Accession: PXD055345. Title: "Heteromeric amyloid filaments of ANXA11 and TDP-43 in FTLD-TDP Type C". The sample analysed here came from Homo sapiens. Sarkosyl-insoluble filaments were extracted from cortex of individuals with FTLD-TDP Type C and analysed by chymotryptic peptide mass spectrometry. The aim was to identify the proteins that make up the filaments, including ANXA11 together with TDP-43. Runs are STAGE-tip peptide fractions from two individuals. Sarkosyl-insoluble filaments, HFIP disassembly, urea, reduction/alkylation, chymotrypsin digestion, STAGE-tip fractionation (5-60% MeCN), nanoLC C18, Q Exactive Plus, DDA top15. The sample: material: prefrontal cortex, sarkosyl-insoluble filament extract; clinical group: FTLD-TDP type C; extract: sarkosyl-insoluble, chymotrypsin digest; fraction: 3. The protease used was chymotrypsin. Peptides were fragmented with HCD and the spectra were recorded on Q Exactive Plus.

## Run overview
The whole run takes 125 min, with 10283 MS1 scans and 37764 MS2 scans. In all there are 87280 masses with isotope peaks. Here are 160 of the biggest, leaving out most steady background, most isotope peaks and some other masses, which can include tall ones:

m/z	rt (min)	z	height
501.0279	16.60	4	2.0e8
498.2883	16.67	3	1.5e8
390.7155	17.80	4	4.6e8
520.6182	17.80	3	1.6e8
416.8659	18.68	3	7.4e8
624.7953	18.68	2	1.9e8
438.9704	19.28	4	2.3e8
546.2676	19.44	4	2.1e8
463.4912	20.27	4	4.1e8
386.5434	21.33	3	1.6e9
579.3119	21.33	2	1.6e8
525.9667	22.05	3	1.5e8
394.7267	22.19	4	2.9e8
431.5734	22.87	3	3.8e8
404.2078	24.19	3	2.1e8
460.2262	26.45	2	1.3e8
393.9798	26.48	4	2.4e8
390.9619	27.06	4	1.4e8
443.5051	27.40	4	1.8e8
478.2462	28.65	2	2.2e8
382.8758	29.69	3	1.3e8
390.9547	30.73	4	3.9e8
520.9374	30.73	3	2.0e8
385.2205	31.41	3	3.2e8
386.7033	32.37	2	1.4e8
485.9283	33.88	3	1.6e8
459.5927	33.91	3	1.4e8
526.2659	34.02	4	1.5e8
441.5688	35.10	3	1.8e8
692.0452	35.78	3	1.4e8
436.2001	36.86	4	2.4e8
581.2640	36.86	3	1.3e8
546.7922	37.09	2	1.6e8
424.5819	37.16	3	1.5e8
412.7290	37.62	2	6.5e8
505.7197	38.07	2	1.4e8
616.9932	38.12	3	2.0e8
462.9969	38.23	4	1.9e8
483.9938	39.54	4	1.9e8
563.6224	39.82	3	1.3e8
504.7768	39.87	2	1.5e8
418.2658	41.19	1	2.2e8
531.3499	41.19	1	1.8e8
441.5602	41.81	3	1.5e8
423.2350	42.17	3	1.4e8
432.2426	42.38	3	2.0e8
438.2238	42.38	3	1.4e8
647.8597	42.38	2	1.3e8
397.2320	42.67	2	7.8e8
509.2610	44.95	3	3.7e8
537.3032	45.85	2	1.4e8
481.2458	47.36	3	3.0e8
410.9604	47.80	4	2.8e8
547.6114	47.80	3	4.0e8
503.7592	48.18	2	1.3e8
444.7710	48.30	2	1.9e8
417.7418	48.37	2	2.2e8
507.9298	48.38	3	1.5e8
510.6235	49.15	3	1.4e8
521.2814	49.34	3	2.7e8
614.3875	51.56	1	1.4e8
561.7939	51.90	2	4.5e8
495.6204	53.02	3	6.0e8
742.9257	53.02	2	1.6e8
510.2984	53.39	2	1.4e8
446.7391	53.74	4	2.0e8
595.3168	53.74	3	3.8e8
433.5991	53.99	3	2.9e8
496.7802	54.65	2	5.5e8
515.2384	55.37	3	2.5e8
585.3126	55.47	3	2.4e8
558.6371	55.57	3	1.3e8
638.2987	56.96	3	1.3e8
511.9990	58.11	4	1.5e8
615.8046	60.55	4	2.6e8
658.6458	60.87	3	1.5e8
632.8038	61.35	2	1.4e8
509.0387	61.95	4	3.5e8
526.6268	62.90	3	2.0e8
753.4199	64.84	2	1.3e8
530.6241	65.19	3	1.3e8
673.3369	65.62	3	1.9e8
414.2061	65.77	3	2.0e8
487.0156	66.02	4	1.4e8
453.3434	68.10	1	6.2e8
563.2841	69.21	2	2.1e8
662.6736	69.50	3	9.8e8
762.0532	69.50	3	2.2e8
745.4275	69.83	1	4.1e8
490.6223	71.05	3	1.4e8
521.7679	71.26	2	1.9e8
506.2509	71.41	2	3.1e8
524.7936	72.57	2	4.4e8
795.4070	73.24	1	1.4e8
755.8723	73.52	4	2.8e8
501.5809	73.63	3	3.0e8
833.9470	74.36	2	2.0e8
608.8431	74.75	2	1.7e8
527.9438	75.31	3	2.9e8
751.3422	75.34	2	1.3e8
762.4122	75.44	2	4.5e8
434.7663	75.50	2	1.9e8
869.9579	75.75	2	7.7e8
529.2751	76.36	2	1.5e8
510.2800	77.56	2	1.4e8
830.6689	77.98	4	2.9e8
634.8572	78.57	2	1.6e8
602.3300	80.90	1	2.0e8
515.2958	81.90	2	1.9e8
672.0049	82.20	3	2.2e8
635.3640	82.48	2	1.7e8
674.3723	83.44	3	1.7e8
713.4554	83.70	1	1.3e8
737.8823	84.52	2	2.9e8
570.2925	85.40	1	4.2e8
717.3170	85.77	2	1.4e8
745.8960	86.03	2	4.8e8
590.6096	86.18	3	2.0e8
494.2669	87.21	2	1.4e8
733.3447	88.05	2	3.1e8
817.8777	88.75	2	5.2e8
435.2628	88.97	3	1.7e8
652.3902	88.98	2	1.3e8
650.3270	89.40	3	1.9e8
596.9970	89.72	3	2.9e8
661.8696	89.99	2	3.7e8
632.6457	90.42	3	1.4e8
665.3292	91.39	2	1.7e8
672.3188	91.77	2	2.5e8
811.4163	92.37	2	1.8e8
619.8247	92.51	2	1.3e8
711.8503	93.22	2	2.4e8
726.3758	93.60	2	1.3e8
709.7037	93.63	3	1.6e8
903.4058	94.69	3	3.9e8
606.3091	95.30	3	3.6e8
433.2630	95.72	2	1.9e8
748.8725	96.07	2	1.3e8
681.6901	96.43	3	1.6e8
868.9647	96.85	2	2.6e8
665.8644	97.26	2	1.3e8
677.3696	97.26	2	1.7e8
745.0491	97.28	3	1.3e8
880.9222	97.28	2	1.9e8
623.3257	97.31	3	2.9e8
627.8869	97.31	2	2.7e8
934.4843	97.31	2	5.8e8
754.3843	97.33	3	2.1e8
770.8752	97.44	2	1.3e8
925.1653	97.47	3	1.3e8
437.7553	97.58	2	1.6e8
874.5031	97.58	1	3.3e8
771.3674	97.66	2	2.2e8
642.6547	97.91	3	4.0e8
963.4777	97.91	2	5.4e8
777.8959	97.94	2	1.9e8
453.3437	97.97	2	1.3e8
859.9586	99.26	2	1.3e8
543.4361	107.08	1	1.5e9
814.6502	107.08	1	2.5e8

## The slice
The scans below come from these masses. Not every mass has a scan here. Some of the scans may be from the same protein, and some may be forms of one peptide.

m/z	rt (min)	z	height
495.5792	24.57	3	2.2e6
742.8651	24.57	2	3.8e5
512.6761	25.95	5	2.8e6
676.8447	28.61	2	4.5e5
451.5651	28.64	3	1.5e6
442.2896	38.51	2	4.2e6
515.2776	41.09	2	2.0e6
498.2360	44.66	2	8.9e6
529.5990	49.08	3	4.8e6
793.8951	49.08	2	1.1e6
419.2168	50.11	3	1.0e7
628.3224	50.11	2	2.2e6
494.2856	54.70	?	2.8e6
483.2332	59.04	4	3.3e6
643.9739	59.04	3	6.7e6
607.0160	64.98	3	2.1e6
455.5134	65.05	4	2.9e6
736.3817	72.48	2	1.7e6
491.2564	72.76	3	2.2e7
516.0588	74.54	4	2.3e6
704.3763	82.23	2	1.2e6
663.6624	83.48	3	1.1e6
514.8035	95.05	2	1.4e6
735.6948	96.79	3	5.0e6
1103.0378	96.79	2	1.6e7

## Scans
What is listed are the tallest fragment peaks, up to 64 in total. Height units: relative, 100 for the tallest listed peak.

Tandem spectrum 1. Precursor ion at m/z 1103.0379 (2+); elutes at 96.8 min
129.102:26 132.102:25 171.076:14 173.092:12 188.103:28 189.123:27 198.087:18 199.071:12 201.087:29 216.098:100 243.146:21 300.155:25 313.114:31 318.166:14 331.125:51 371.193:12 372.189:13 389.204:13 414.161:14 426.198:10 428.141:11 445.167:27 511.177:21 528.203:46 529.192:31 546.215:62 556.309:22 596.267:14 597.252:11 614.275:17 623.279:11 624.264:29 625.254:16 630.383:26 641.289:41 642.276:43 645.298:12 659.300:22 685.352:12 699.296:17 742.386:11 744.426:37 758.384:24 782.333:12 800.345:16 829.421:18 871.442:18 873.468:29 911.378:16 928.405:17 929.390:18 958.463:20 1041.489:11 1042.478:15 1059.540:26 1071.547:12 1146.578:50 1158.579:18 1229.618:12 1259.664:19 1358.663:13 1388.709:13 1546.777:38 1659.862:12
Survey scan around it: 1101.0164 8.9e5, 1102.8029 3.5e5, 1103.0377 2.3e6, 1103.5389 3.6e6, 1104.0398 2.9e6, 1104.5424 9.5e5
Plausible peptides:
1. NTDNTLGTEISWENKLAEGL (confidence 0.99)
Fragment annotation:
132.102 y1
173.092 int AE-CO
188.103 a2
189.123 y2
198.087 b2-H2O
199.071 b2-NH3
201.087 int AE
216.098 b2
243.146 int NK
300.155 y3-H2O
313.114 b3-H2O
318.166 y3
331.125 b3
371.193 y4-H2O
372.189 int ENK
389.204 y4
428.141 b4-NH3
445.167 b4
528.203 b5-H2O
529.192 b5-NH3
546.215 b5
630.383 y6
641.289 b6-H2O
642.276 b6-NH3
659.300 b6
699.296 b7-NH3
744.426 y7
800.345 b8-NH3
873.468 y8
928.405 b9-H2O
929.390 b9-NH3
1041.489 b10-H2O
1042.478 b10-NH3
1059.540 y9
1146.578 y10
1259.664 y11
1388.709 y12
1546.777 y14
1659.862 y15

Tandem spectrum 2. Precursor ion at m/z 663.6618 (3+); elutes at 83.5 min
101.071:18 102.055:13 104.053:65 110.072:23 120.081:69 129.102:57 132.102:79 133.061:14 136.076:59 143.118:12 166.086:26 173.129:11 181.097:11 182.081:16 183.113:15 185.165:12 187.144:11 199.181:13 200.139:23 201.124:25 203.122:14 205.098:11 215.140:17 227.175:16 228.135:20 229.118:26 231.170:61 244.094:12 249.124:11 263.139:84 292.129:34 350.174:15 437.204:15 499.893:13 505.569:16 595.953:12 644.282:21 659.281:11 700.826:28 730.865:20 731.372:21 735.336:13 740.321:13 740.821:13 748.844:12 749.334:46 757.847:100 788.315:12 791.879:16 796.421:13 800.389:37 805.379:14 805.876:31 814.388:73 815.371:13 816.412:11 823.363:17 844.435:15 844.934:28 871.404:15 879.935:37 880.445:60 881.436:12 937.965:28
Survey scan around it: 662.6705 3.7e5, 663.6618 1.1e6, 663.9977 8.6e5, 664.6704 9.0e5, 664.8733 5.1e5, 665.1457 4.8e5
Plausible peptides:
1. YQETHEKQQDLNIMVL (confidence 0.99)
Fragment annotation:
101.071 immonium Q
102.055 immonium E
104.053 immonium M
110.072 immonium H
132.102 y1
136.076 immonium Y
200.139 int LN-CO
201.124 int DL-CO
228.135 int LN
229.118 int DL
231.170 y2
244.094 int QD
292.129 b2
644.282 b10 2+
659.281 b5
700.826 b11 2+
748.844 b12-H2O 2+
749.334 b12-NH3 2+
757.847 b12 2+
788.315 b6
805.379 b13-H2O 2+
805.876 b13-NH3 2+
814.388 b13 2+
871.404 b14-NH3 2+

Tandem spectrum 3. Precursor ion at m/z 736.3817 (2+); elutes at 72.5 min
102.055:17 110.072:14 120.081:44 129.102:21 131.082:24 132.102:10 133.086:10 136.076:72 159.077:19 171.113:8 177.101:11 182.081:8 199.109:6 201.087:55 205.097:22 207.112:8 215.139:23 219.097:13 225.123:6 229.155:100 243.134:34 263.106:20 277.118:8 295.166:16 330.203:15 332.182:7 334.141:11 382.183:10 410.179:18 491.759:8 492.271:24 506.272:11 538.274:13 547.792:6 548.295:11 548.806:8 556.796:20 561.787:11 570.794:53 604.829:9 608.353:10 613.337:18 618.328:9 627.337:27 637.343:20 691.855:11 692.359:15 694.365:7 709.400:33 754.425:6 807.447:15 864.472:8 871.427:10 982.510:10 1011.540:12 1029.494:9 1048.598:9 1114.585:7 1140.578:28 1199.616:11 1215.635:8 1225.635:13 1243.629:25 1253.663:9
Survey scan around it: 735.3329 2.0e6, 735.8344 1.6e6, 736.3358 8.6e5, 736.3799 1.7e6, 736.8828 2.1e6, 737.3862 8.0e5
Plausible peptides:
1. SAGGHKVGLGFELEA (confidence 0.99)
Fragment annotation:
102.055 immonium E
110.072 immonium H
120.081 immonium F
131.082 a2
159.077 b2
201.087 y2-H2O
219.097 y2
332.182 y3
334.141 int GFE
382.183 a5
410.179 b5
506.272 b11 2+
538.274 b6
561.787 b12-H2O 2+
570.794 b12 2+
618.328 b13-H2O 2+
627.337 b13 2+
637.343 b7
691.855 b14 2+
692.359 b14 2+ iso1
694.365 b8
807.447 b9
864.472 b10
1011.540 b11
1140.578 b12
1253.663 b13

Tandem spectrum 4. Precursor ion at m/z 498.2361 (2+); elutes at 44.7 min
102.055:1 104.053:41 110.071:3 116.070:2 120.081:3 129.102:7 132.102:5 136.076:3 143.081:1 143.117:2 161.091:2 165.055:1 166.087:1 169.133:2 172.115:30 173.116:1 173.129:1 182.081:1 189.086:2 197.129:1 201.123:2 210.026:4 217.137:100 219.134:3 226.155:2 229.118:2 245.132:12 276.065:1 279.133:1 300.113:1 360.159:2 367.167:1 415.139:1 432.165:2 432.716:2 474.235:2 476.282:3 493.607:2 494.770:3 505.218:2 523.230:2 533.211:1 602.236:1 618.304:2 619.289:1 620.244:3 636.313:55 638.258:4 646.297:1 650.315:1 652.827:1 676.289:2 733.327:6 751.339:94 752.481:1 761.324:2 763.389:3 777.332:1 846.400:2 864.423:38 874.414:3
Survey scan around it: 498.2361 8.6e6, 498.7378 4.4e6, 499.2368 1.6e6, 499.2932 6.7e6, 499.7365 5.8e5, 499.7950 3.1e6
Plausible peptides:
1. MLDC[Carbamidomethyl]RTSL (confidence 0.99)
Fragment annotation:
104.053 immonium M
132.102 y1
161.091 int TS-CO
189.086 int TS
201.123 y2-H2O
217.137 a2
219.134 y2
229.118 int LD
245.132 b2
276.065 int DC[Carbamidomethyl]
360.159 b3
367.167 y6-H2O 2+
432.165 int DC[Carbamidomethyl]R
432.716 y7 2+
476.282 y4
505.218 int C[Carbamidomethyl]RTS
533.211 int DC[Carbamidomethyl]RT
618.304 y5-H2O
619.289 y5-NH3
636.313 y5
676.289 b5
733.327 y6-H2O
751.339 y6
777.332 b6
864.423 y7

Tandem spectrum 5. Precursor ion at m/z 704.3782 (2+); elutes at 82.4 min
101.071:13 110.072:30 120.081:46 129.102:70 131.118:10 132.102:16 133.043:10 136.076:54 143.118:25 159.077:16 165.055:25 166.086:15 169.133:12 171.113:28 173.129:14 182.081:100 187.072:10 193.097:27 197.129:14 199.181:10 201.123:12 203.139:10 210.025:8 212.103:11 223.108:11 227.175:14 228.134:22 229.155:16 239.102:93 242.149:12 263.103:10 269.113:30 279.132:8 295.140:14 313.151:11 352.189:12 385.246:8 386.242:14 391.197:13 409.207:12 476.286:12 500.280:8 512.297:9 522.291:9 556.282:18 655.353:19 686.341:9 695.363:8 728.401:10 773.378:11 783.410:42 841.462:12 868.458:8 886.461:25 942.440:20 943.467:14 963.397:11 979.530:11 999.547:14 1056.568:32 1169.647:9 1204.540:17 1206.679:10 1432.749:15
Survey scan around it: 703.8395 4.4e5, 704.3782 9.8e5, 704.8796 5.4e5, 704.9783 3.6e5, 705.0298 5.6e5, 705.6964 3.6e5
Plausible peptides:
1. SAKVNN[Deamidated]ASLIGLGY (confidence 0.70)
2. SAKVN[Deamidated]NASLIGLGY (confidence 0.25)
Fragment annotation for the leading candidate:
136.076 immonium Y
159.077 b2
182.081 y1
228.134 int GLG
239.102 y2
352.189 y3
385.246 int ASLI
386.242 b4
391.197 y4-H2O
409.207 y4
500.280 b5
522.291 y5
686.341 b7
695.363 prec-H2O 2+
773.378 b8
868.458 b9-H2O
886.461 b9
999.547 b10
1056.568 b11
1169.647 b12

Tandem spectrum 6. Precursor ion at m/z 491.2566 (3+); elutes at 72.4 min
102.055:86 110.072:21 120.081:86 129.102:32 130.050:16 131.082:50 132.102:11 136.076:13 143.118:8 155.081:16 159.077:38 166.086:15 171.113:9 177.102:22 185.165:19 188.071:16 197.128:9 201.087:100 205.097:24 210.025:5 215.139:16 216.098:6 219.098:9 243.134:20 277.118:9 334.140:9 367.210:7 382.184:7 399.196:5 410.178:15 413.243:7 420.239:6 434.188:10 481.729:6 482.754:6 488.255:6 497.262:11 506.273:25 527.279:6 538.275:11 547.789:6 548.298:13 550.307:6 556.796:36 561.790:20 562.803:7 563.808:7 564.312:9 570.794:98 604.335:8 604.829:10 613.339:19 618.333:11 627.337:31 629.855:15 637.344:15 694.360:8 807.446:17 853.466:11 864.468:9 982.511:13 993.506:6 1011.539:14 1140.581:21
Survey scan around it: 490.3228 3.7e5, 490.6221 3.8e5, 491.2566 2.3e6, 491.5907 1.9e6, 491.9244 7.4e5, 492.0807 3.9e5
Same neutral mass as scan 3, at another charge and at about the same time. Shared peaks include scan 3's b9, b10, b11, b11 2+, b12, b12 2+, b13 2+ and y2.
Plausible peptides:
1. SAGGHKVGLGFELEA (confidence 0.99)
Fragment annotation:
102.055 immonium E
110.072 immonium H
120.081 immonium F
131.082 a2
143.118 int GL-CO
159.077 b2
171.113 int GL
177.102 int GF-CO
201.087 y2-H2O
205.097 int GF
215.139 int EL-CO
216.098 b3
219.098 y2
243.134 int EL
277.118 int FE
334.140 int GFE
382.184 a5
410.178 b5
497.262 b11-H2O 2+
506.273 b11 2+
538.275 b6
561.790 b12-H2O 2+
570.794 b12 2+
618.333 b13-H2O 2+
627.337 b13 2+
637.344 b7
694.360 b8
807.446 b9
864.468 b10
1011.539 b11
1140.581 b12

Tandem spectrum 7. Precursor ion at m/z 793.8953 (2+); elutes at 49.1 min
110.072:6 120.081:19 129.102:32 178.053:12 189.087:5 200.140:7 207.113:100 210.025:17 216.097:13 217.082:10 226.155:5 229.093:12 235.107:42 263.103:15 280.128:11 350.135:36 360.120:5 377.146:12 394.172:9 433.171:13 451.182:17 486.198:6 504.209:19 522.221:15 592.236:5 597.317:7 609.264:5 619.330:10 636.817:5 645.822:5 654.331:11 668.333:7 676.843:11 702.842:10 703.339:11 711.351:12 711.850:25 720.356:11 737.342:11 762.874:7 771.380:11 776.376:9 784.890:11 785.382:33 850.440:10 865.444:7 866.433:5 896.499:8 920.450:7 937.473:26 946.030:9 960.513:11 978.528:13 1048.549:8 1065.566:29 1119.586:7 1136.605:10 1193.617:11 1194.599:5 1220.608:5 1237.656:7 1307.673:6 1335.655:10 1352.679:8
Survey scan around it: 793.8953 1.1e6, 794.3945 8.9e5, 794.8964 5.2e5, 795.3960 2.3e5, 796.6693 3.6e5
Plausible peptides:
1. SFDTAKSKLSQNNF (confidence 0.99)
Fragment annotation:
120.081 immonium F
189.087 int DT-CO
200.140 int AK
207.113 a2
216.097 int SQ
217.082 int DT
229.093 int NN
235.107 b2
263.103 y2-NH3
280.128 y2
350.135 b3
377.146 y3-NH3
394.172 y3
433.171 b4-H2O
451.182 b4
504.209 b5-H2O
522.221 b5
592.236 y5-NH3
597.317 b11 2+
609.264 y5
619.330 y11 2+
645.822 b12-NH3 2+
654.331 b12 2+
668.333 y12-NH3 2+
676.843 y12 2+
702.842 b13-NH3 2+
703.339 b13-NH3 2+ iso1
711.351 b13 2+
737.342 b7
784.890 prec-H2O 2+
785.382 prec-NH3 2+
850.440 y7
865.444 b8
920.450 y8-NH3
937.473 y8
960.513 b9-H2O
978.528 b9
1065.566 b10
1119.586 y10-NH3
1136.605 y10
1193.617 b11
1237.656 y11
1307.673 b12
1335.655 y12-NH3
1352.679 y12

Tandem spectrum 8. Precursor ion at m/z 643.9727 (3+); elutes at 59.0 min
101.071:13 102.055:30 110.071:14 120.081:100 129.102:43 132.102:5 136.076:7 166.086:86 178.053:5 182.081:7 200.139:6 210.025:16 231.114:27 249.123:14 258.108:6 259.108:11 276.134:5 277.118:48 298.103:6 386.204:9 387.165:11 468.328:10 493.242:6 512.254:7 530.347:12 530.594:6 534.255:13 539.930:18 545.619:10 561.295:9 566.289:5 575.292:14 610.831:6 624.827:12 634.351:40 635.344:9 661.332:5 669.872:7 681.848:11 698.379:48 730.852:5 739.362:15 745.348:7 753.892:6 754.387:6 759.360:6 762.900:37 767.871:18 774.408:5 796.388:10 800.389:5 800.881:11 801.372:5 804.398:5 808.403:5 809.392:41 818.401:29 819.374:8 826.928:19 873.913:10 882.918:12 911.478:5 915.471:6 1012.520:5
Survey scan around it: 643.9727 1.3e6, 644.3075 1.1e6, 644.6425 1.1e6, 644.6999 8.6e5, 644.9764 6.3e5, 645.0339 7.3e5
Plausible peptides:
1. KAADFQLHTHVNDGTEF (confidence 0.99)
Fragment annotation:
101.071 immonium Q
102.055 immonium E
110.071 immonium H
120.081 immonium F
166.086 y1
200.139 b2
258.108 int AAD
276.134 int FQ
277.118 y2-H2O
386.204 b4
566.289 b10-H2O 2+
575.292 b10 2+
624.827 b11 2+
661.332 b6
681.848 b12 2+
730.852 b13-NH3 2+
739.362 b13 2+
759.360 b14-NH3 2+
767.871 b14 2+
774.408 b7
809.392 b15-H2O 2+
818.401 b15 2+
873.913 b16-H2O 2+
882.918 b16 2+
911.478 b8
1012.520 b9

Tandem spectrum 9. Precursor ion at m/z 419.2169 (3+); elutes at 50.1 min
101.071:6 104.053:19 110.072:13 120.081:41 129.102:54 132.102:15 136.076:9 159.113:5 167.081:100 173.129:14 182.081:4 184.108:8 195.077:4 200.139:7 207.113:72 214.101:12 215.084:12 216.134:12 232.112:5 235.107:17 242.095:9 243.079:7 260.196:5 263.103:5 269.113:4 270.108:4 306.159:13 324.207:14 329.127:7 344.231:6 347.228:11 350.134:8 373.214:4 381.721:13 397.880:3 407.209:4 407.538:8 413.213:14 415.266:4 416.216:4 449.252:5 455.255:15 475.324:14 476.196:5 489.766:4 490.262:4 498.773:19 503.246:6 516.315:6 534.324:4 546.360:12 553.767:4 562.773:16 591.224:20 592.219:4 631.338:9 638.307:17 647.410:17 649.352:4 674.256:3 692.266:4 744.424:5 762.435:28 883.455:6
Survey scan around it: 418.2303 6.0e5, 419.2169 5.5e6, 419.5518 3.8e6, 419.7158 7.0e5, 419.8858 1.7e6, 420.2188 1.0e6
Plausible peptides:
1. QMSFDTAKSKL (confidence 0.99)
Fragment annotation:
101.071 a1
104.053 immonium M
120.081 immonium F
132.102 y1
200.139 int AK
207.113 int SF-CO
216.134 int KS
232.112 a2
235.107 int SF
242.095 b2-H2O
243.079 b2-NH3
260.196 y2
263.103 int FD
324.207 y6 2+
329.127 b3-H2O
344.231 int KSK
347.228 y3
350.134 int SFD
381.721 y7 2+
413.213 prec-H2O 3+
415.266 int AKSK
416.216 int DTAK
455.255 y8 2+
475.324 y4
476.196 b4-H2O
489.766 y9-H2O 2+
490.262 y9-NH3 2+
498.773 y9 2+
546.360 y5
553.767 b10-H2O 2+
562.773 b10 2+
591.224 b5-H2O
647.410 y6
692.266 b6-H2O
744.424 y7-H2O
762.435 y7

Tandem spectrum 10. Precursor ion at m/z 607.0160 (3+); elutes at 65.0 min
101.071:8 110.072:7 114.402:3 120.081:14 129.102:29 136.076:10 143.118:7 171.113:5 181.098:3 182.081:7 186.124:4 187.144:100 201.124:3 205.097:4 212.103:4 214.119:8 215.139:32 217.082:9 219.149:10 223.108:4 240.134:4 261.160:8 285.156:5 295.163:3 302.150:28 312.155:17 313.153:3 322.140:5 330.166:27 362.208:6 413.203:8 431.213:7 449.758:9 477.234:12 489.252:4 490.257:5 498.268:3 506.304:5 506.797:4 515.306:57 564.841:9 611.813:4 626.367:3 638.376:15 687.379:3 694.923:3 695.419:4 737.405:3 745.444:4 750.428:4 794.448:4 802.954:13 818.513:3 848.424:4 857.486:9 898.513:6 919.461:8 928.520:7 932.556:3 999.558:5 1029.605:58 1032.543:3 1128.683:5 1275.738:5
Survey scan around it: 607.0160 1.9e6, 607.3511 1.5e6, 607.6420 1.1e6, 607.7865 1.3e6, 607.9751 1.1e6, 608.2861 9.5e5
Plausible peptides:
1. TLDTIFVPNTGKKSGKL (confidence 0.99)
Fragment annotation:
120.081 immonium F
186.124 int GK
187.144 a2
212.103 int PN
215.139 b2
217.082 int DT
261.160 int IF
312.155 b3-H2O
313.153 int PNT
330.166 b3
362.208 int TIF
413.203 b4-H2O
431.213 b4
477.234 int DTIF
498.268 int PNTGK
506.304 y10-H2O 2+
506.797 y10-NH3 2+
515.306 y10 2+
564.841 y11 2+
626.367 int PNTGKK
638.376 y12 2+
694.923 y13 2+
695.419 y13 2+ iso1
745.444 y14 2+
794.448 y15-NH3 2+
802.954 y15 2+
818.513 y8
932.556 y9
1029.605 y10
1128.683 y11
1275.738 y12

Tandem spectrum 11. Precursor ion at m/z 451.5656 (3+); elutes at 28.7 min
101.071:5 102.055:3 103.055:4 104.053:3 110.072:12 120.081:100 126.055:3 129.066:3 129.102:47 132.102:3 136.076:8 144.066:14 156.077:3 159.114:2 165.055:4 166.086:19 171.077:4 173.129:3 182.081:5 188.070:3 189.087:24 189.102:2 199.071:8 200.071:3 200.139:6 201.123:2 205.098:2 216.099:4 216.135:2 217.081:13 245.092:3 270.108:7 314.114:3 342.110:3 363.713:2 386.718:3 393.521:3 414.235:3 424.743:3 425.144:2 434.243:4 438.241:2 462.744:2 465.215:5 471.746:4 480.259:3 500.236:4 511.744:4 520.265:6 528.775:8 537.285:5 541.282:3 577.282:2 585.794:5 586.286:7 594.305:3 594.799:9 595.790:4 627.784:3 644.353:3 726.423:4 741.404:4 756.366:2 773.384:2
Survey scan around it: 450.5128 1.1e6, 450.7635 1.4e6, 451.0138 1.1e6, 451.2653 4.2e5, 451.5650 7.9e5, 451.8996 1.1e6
Relative to scan 7, this peptide measures about 234.10 Da lighter. Shifted by that mass, divided by the ion's charge: that scan's b4 to 217.081 (b2 here), b11 2+ to 480.259 (b9 2+ here), b12 2+ to 537.285 (b10 2+ here), b13 2+ to 594.305 (b11 2+ here).
Plausible peptides:
1. DTAKSKLSQNNF (confidence 0.90)
Fragment annotation:
101.071 immonium Q
120.081 immonium F
166.086 y1
173.129 int LS-CO
189.087 a2
199.071 b2-H2O
200.139 int AK
201.123 int LS
216.099 int SQ
216.135 int KS
217.081 b2
270.108 b3-H2O
363.713 b7-H2O 2+
471.746 b9-NH3 2+
480.259 b9 2+
528.775 b10-NH3 2+
537.285 b10 2+
585.794 b11-NH3 2+
594.305 b11 2+
726.423 b7-H2O

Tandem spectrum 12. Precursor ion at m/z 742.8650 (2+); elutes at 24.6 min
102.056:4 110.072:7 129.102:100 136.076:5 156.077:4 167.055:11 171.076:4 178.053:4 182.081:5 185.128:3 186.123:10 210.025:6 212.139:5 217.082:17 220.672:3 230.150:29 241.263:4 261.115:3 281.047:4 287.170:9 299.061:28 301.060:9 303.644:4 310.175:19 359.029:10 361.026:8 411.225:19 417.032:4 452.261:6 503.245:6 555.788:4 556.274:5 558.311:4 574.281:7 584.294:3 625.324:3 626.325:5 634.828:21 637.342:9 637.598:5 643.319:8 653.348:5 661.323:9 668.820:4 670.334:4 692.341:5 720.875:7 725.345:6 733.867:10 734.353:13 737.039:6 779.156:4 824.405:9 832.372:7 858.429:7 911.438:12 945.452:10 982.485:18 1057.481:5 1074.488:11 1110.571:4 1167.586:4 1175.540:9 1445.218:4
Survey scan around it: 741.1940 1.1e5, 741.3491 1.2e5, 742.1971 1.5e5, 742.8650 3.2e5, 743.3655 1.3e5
Plausible peptides:
1. TDTGKASGNLETKY (confidence 0.99)
Fragment annotation:
102.056 immonium E
136.076 immonium Y
182.081 y1
186.123 int GK
212.139 int TK-H2O
217.082 b2
230.150 int TK
287.170 int TGK
310.175 y2
411.225 y3
503.245 b5
555.788 y10 2+
556.274 b6-H2O
574.281 b6
584.294 y11 2+
626.325 y12-NH3 2+
634.828 y12 2+
643.319 b13-H2O 2+
653.348 y5
661.323 b7
692.341 y13 2+
733.867 prec-H2O 2+
734.353 prec-NH3 2+
824.405 y7
832.372 b9
911.438 y8
945.452 b10
982.485 y9
1057.481 b11-NH3
1074.488 b11
1110.571 y10
1167.586 y11
1175.540 b12

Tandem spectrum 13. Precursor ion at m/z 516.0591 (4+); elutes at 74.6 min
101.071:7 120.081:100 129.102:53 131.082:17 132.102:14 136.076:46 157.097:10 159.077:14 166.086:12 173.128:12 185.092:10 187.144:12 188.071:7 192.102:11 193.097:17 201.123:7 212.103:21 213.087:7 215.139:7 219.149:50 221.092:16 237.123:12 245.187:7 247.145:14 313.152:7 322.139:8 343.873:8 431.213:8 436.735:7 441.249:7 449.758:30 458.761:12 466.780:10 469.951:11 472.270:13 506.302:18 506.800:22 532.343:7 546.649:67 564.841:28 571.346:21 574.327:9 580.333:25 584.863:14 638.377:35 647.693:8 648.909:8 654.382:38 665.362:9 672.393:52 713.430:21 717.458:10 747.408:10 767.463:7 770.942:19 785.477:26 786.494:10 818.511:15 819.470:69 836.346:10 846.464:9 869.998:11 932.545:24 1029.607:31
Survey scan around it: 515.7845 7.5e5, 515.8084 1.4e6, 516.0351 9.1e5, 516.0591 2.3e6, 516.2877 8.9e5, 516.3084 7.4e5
Plausible peptides:
1. KLTLDTIFVPNTGKKSGKL via the M+1 peak (confidence 0.99)
Fragment annotation:
120.081 immonium F
132.102 y1
313.152 int PNT
343.873 y10 3+
431.213 int TLDT
466.780 b8 2+
506.302 y10-H2O 2+
506.800 y10-H2O 2+ iso1
532.343 y5
564.841 b10 2+
571.346 b5
638.377 y12 2+
654.382 b6-H2O
672.393 b6
717.458 y7
767.463 b7-H2O
785.477 b7
818.511 y8
932.545 b8
1029.607 y10

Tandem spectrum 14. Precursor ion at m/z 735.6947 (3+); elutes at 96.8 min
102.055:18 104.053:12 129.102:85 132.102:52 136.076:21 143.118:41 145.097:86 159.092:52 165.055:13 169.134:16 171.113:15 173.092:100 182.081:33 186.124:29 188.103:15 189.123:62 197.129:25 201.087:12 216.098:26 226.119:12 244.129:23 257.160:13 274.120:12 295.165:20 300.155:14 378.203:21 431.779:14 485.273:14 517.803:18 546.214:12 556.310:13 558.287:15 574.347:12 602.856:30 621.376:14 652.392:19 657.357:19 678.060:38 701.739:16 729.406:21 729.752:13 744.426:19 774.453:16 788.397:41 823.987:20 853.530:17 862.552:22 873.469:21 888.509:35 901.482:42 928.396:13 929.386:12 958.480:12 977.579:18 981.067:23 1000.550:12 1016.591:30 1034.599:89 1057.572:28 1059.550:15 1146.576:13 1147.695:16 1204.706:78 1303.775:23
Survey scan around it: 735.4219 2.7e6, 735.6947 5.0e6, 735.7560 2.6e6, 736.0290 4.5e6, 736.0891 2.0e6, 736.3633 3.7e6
Same neutral mass as scan 1, at another charge and at about the same time. The peaks in common include scan 1's b2, b5, y1, y2, y7, y8, y9 and y10.
Plausible peptides:
1. NTDNTLGTEISWENKLAEGL (confidence 0.90)
Fragment annotation:
102.055 immonium E
132.102 y1
159.092 immonium W
171.113 y2-H2O
188.103 a2
189.123 y2
216.098 b2
300.155 y3-H2O
546.214 b5
744.426 y7
873.469 y8
928.396 b9-H2O
929.386 b9-NH3
1059.550 y9
1146.576 y10
Probable second peptide in the scan: TAAGKEVMLVGIGDKIRGILY, 3+, precursor 735.42. Ions: b2 173.092, y1 182.081, b3 244.129, y2 295.165, b6 558.287, y5 621.376, b7 657.357, b8 788.397, y7 862.552, b9 901.482, y8 977.579, b10 1000.550, y9 1034.599, b11 1057.572, y11 1204.706, y12 1303.775

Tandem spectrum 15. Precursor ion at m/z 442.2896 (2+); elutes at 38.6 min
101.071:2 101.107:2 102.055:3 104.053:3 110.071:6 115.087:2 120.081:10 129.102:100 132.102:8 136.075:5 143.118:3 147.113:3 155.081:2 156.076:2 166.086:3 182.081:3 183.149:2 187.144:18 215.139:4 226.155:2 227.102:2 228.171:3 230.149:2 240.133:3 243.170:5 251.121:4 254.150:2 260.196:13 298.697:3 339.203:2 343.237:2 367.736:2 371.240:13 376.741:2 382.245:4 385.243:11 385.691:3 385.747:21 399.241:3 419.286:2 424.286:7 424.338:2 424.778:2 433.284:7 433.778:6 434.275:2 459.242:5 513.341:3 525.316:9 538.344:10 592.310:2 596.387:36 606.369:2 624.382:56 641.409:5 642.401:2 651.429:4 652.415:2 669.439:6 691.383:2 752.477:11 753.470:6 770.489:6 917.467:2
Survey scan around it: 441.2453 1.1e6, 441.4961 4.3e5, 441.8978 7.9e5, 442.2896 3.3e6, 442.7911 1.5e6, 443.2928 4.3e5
Plausible peptides:
1. TLRPGVKL (confidence 0.98)
Fragment annotation:
101.107 immonium K
132.102 y1
187.144 a2
215.139 b2
243.170 y2-NH3
254.150 int PGV
260.196 y2
367.736 b7-H2O 2+
371.240 b3
376.741 b7 2+
382.245 int PGVK
433.284 prec-H2O 2+
433.778 prec-NH3 2+
513.341 y5
525.316 b5
596.387 a6
606.369 b6-H2O
624.382 b6
652.415 y6-NH3
669.439 y6
752.477 b7

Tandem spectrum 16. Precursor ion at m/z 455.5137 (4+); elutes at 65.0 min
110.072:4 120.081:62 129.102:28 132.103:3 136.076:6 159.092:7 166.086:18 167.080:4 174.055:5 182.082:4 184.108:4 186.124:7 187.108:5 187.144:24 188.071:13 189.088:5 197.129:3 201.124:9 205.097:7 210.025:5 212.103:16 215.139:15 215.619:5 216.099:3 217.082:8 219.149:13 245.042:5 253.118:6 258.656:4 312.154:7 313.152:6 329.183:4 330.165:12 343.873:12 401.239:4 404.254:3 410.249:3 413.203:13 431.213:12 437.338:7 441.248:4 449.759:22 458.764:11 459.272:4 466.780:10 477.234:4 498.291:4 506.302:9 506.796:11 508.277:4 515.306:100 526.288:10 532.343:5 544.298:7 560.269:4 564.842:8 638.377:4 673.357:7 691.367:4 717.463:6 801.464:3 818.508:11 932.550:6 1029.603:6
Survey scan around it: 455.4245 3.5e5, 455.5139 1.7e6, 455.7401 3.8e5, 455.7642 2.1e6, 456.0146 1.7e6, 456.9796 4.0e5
Same neutral mass as scan 10, in a different charge state and at about the same time. Recurring here: scan 10's b3, b4, y8, y9, y10, y10 2+, y11 2+ and y12 2+.
Plausible peptides:
1. TLDTIFVPNTGKKSGKL (confidence 0.99)
Fragment annotation:
120.081 immonium F
132.103 y1
184.108 int PN-CO
186.124 int GK
187.144 a2
189.088 int DT-CO
197.129 b2-H2O
212.103 int PN
215.139 b2
216.099 int NT
217.082 int DT
312.154 b3-H2O
313.152 int PNT
330.165 b3
343.873 y10 3+
404.254 y4
413.203 b4-H2O
431.213 b4
466.780 y9 2+
477.234 int DTIF
506.302 y10-H2O 2+
506.796 y10-NH3 2+
515.306 y10 2+
526.288 b5-H2O
532.343 y5
544.298 b5
564.842 y11 2+
638.377 y12 2+
673.357 b6-H2O
691.367 b6
717.463 y7
818.508 y8
932.550 y9
1029.603 y10

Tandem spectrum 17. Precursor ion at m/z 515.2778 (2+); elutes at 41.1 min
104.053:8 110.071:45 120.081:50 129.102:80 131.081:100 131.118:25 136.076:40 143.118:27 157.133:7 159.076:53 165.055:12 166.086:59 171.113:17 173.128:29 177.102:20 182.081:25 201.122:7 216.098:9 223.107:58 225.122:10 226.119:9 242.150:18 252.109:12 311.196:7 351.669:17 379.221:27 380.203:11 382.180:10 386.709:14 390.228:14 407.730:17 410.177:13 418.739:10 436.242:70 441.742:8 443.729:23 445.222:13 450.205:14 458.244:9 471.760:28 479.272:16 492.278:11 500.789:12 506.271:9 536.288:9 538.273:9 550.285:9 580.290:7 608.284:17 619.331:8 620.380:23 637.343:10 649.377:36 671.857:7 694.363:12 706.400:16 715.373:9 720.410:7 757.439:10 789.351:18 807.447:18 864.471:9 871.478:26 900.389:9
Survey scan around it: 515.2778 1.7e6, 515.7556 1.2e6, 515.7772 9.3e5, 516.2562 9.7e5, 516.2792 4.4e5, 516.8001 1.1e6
Against scan 6, the neutral mass is about 442.21 Da lighter. Recurring here: scan 6's b2, b3, b5, b6, b7, b8, b9 and b10.
Plausible peptides:
1. SAGGHKVGLGF (confidence 0.99)
Fragment annotation:
110.071 immonium H
120.081 immonium F
131.081 a2
143.118 int GL-CO
159.076 b2
166.086 y1
171.113 int GL
216.098 b3
223.107 y2
252.109 int GGH
379.221 y7 2+
380.203 int GGHK
382.180 a5
407.730 y8 2+
410.177 b5
436.242 y9 2+
471.760 y10 2+
492.278 y5
506.271 prec-H2O 2+
538.273 b6
619.331 b7-H2O
620.380 y6
637.343 b7
694.363 b8
757.439 y7
807.447 b9
864.471 b10
871.478 y9

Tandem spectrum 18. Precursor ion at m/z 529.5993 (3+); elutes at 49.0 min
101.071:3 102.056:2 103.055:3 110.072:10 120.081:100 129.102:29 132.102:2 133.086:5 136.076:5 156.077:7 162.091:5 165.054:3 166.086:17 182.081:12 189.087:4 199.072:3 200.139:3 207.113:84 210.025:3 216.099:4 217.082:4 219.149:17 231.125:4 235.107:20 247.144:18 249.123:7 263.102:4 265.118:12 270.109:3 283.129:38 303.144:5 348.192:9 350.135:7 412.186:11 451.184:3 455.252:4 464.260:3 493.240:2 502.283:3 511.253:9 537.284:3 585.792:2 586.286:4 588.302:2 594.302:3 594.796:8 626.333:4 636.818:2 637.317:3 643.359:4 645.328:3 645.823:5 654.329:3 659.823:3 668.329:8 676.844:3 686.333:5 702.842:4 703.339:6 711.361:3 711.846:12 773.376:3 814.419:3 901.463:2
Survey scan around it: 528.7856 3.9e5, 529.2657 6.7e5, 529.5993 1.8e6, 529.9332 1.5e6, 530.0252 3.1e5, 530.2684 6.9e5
Same neutral mass as scan 7, in a different charge state and at about the same time. Shared peaks include that scan's b2, b3, b4, b12 2+, b13 2+ and y12 2+.
Plausible peptides:
1. SFDTAKSKLSQNNF (confidence 0.75)
Fragment annotation:
101.071 immonium Q
120.081 immonium F
166.086 y1
189.087 int DT-CO
199.072 int DT-H2O
200.139 int AK
207.113 a2
216.099 int SQ
217.082 int DT
235.107 b2
263.102 y2-NH3
350.135 b3
451.184 b4
588.302 b11-H2O 2+
645.328 b12-H2O 2+
645.823 b12-NH3 2+
654.329 b12 2+
668.329 y12-NH3 2+
676.844 y12 2+
702.842 b13-NH3 2+
703.339 b13-NH3 2+ iso1
711.361 b13 2+

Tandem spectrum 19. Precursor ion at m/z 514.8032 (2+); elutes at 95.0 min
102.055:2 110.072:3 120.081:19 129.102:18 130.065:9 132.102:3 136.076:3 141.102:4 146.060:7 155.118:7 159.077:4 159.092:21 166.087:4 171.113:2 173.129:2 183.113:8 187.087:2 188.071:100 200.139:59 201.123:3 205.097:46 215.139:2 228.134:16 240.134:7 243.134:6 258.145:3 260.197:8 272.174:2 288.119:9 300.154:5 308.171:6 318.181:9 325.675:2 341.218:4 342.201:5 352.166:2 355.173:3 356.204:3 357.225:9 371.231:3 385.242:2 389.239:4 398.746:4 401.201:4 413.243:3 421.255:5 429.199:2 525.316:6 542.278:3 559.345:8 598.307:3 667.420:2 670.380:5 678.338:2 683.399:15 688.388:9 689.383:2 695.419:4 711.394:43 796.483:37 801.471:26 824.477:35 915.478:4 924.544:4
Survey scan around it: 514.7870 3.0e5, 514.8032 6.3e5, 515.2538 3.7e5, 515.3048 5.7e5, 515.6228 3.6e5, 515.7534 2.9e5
Plausible peptides:
1. NILEGLEKL (confidence 0.99)
Fragment annotation:
102.055 immonium E
132.102 y1
200.139 a2
228.134 b2
260.197 y2
300.154 int LEG
341.218 b3
371.231 y3-H2O
389.239 y3
413.243 int ILEG
429.199 int EGLE
559.345 y5
670.380 y6-H2O
688.388 y6
801.471 y7

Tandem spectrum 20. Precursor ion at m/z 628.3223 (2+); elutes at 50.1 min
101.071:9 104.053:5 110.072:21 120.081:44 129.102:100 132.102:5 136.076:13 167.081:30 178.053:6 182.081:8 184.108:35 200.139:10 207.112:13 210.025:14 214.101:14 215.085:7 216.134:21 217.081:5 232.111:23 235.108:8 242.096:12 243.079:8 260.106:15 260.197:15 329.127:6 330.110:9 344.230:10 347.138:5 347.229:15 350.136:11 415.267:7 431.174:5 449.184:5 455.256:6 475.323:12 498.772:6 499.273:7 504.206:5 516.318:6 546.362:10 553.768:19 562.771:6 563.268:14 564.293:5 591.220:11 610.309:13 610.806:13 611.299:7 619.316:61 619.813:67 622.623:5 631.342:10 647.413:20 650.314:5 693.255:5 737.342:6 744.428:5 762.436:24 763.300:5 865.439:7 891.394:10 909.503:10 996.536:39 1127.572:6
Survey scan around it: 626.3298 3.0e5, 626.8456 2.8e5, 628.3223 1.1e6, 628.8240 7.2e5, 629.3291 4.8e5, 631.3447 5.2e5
The same neutral mass as scan 9, at another charge and at about the same time. Shared peaks include that scan's y2, y3, y4, y5, y6, y7, y8 2+ and y9 2+.
Plausible peptides:
1. QMSFDTAKSKL (confidence 0.99)
Fragment annotation:
101.071 a1
104.053 immonium M
120.081 immonium F
132.102 y1
200.139 int AK
207.112 int SF-CO
216.134 int KS
217.081 int DT
232.111 a2
235.108 int SF
242.096 b2-H2O
243.079 b2-NH3
260.106 b2
260.197 y2
329.127 b3-H2O
330.110 b3-NH3
344.230 int KSK
347.138 b3
347.229 y3
350.136 int SFD
415.267 int AKSK
455.256 y8 2+
475.323 y4
498.772 y9 2+
499.273 y9 2+ iso1
546.362 y5
553.768 b10-H2O 2+
562.771 b10 2+
564.293 y10 2+
591.220 b5-H2O
619.316 prec-H2O 2+
619.813 prec-NH3 2+
647.413 y6
693.255 b6-NH3
744.428 y7-H2O
762.436 y7
909.503 y8
996.536 y9
1127.572 y10

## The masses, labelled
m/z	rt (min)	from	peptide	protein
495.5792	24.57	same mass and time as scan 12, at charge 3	TDTGKASGNLETKY	VDAC3
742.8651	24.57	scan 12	TDTGKASGNLETKY	VDAC3
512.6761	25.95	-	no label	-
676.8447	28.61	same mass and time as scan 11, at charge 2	DTAKSKLSQNNF	VDAC3
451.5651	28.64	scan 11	DTAKSKLSQNNF	VDAC3
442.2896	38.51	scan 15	TLRPGVKL	VDAC3 (or a close relative)
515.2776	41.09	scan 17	SAGGHKVGLGF	VDAC3
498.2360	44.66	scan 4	MLDC[Carbamidomethyl]RTSL	VDAC3
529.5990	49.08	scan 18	SFDTAKSKLSQNNF (uncertain)	VDAC3, if the peptide is right
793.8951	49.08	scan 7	SFDTAKSKLSQNNF	VDAC3
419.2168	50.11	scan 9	QMSFDTAKSKL	VDAC3
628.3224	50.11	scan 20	QMSFDTAKSKL	VDAC3
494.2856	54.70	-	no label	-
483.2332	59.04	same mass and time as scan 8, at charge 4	KAADFQLHTHVNDGTEF	VDAC3
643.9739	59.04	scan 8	KAADFQLHTHVNDGTEF	VDAC3
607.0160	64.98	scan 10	TLDTIFVPNTGKKSGKL	VDAC3
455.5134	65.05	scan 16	TLDTIFVPNTGKKSGKL	VDAC3
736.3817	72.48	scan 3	SAGGHKVGLGFELEA	VDAC3
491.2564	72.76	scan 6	SAGGHKVGLGFELEA	VDAC3
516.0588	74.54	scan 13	KLTLDTIFVPNTGKKSGKL via the M+1 peak	VDAC3
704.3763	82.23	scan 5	SAKVNN[Deamidated]ASLIGLGY (site uncertain)	VDAC3
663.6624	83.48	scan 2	YQETHEKQQDLNIMVL	MAP1B
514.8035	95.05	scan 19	NILEGLEKL	MAP1B
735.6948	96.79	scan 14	NTDNTLGTEISWENKLAEGL	VDAC3
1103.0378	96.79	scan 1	NTDNTLGTEISWENKLAEGL	VDAC3

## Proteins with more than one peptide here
- Scans 1, 3, 4, 5, 6, 7, 8, 9, 10, 11, 12, 13, 14, 15, 16, 17 and 20: 13 peptides of Non-selective voltage-gated ion channel VDAC3 (VDAC3, Q9Y277). These scans cover residues 49-62, 76-114, 154-169, 174-190, 226-247, 250-257 and 269-283 of its 283 residues. 1 of the peptides could also come from a close relative. Scan 18 may belong here too.
- Scans 2 and 19: 2 peptides of Microtubule-associated protein 1B (MAP1B, P46821). These scans cover residues 497-505 and 2433-2448 of its 2468 residues.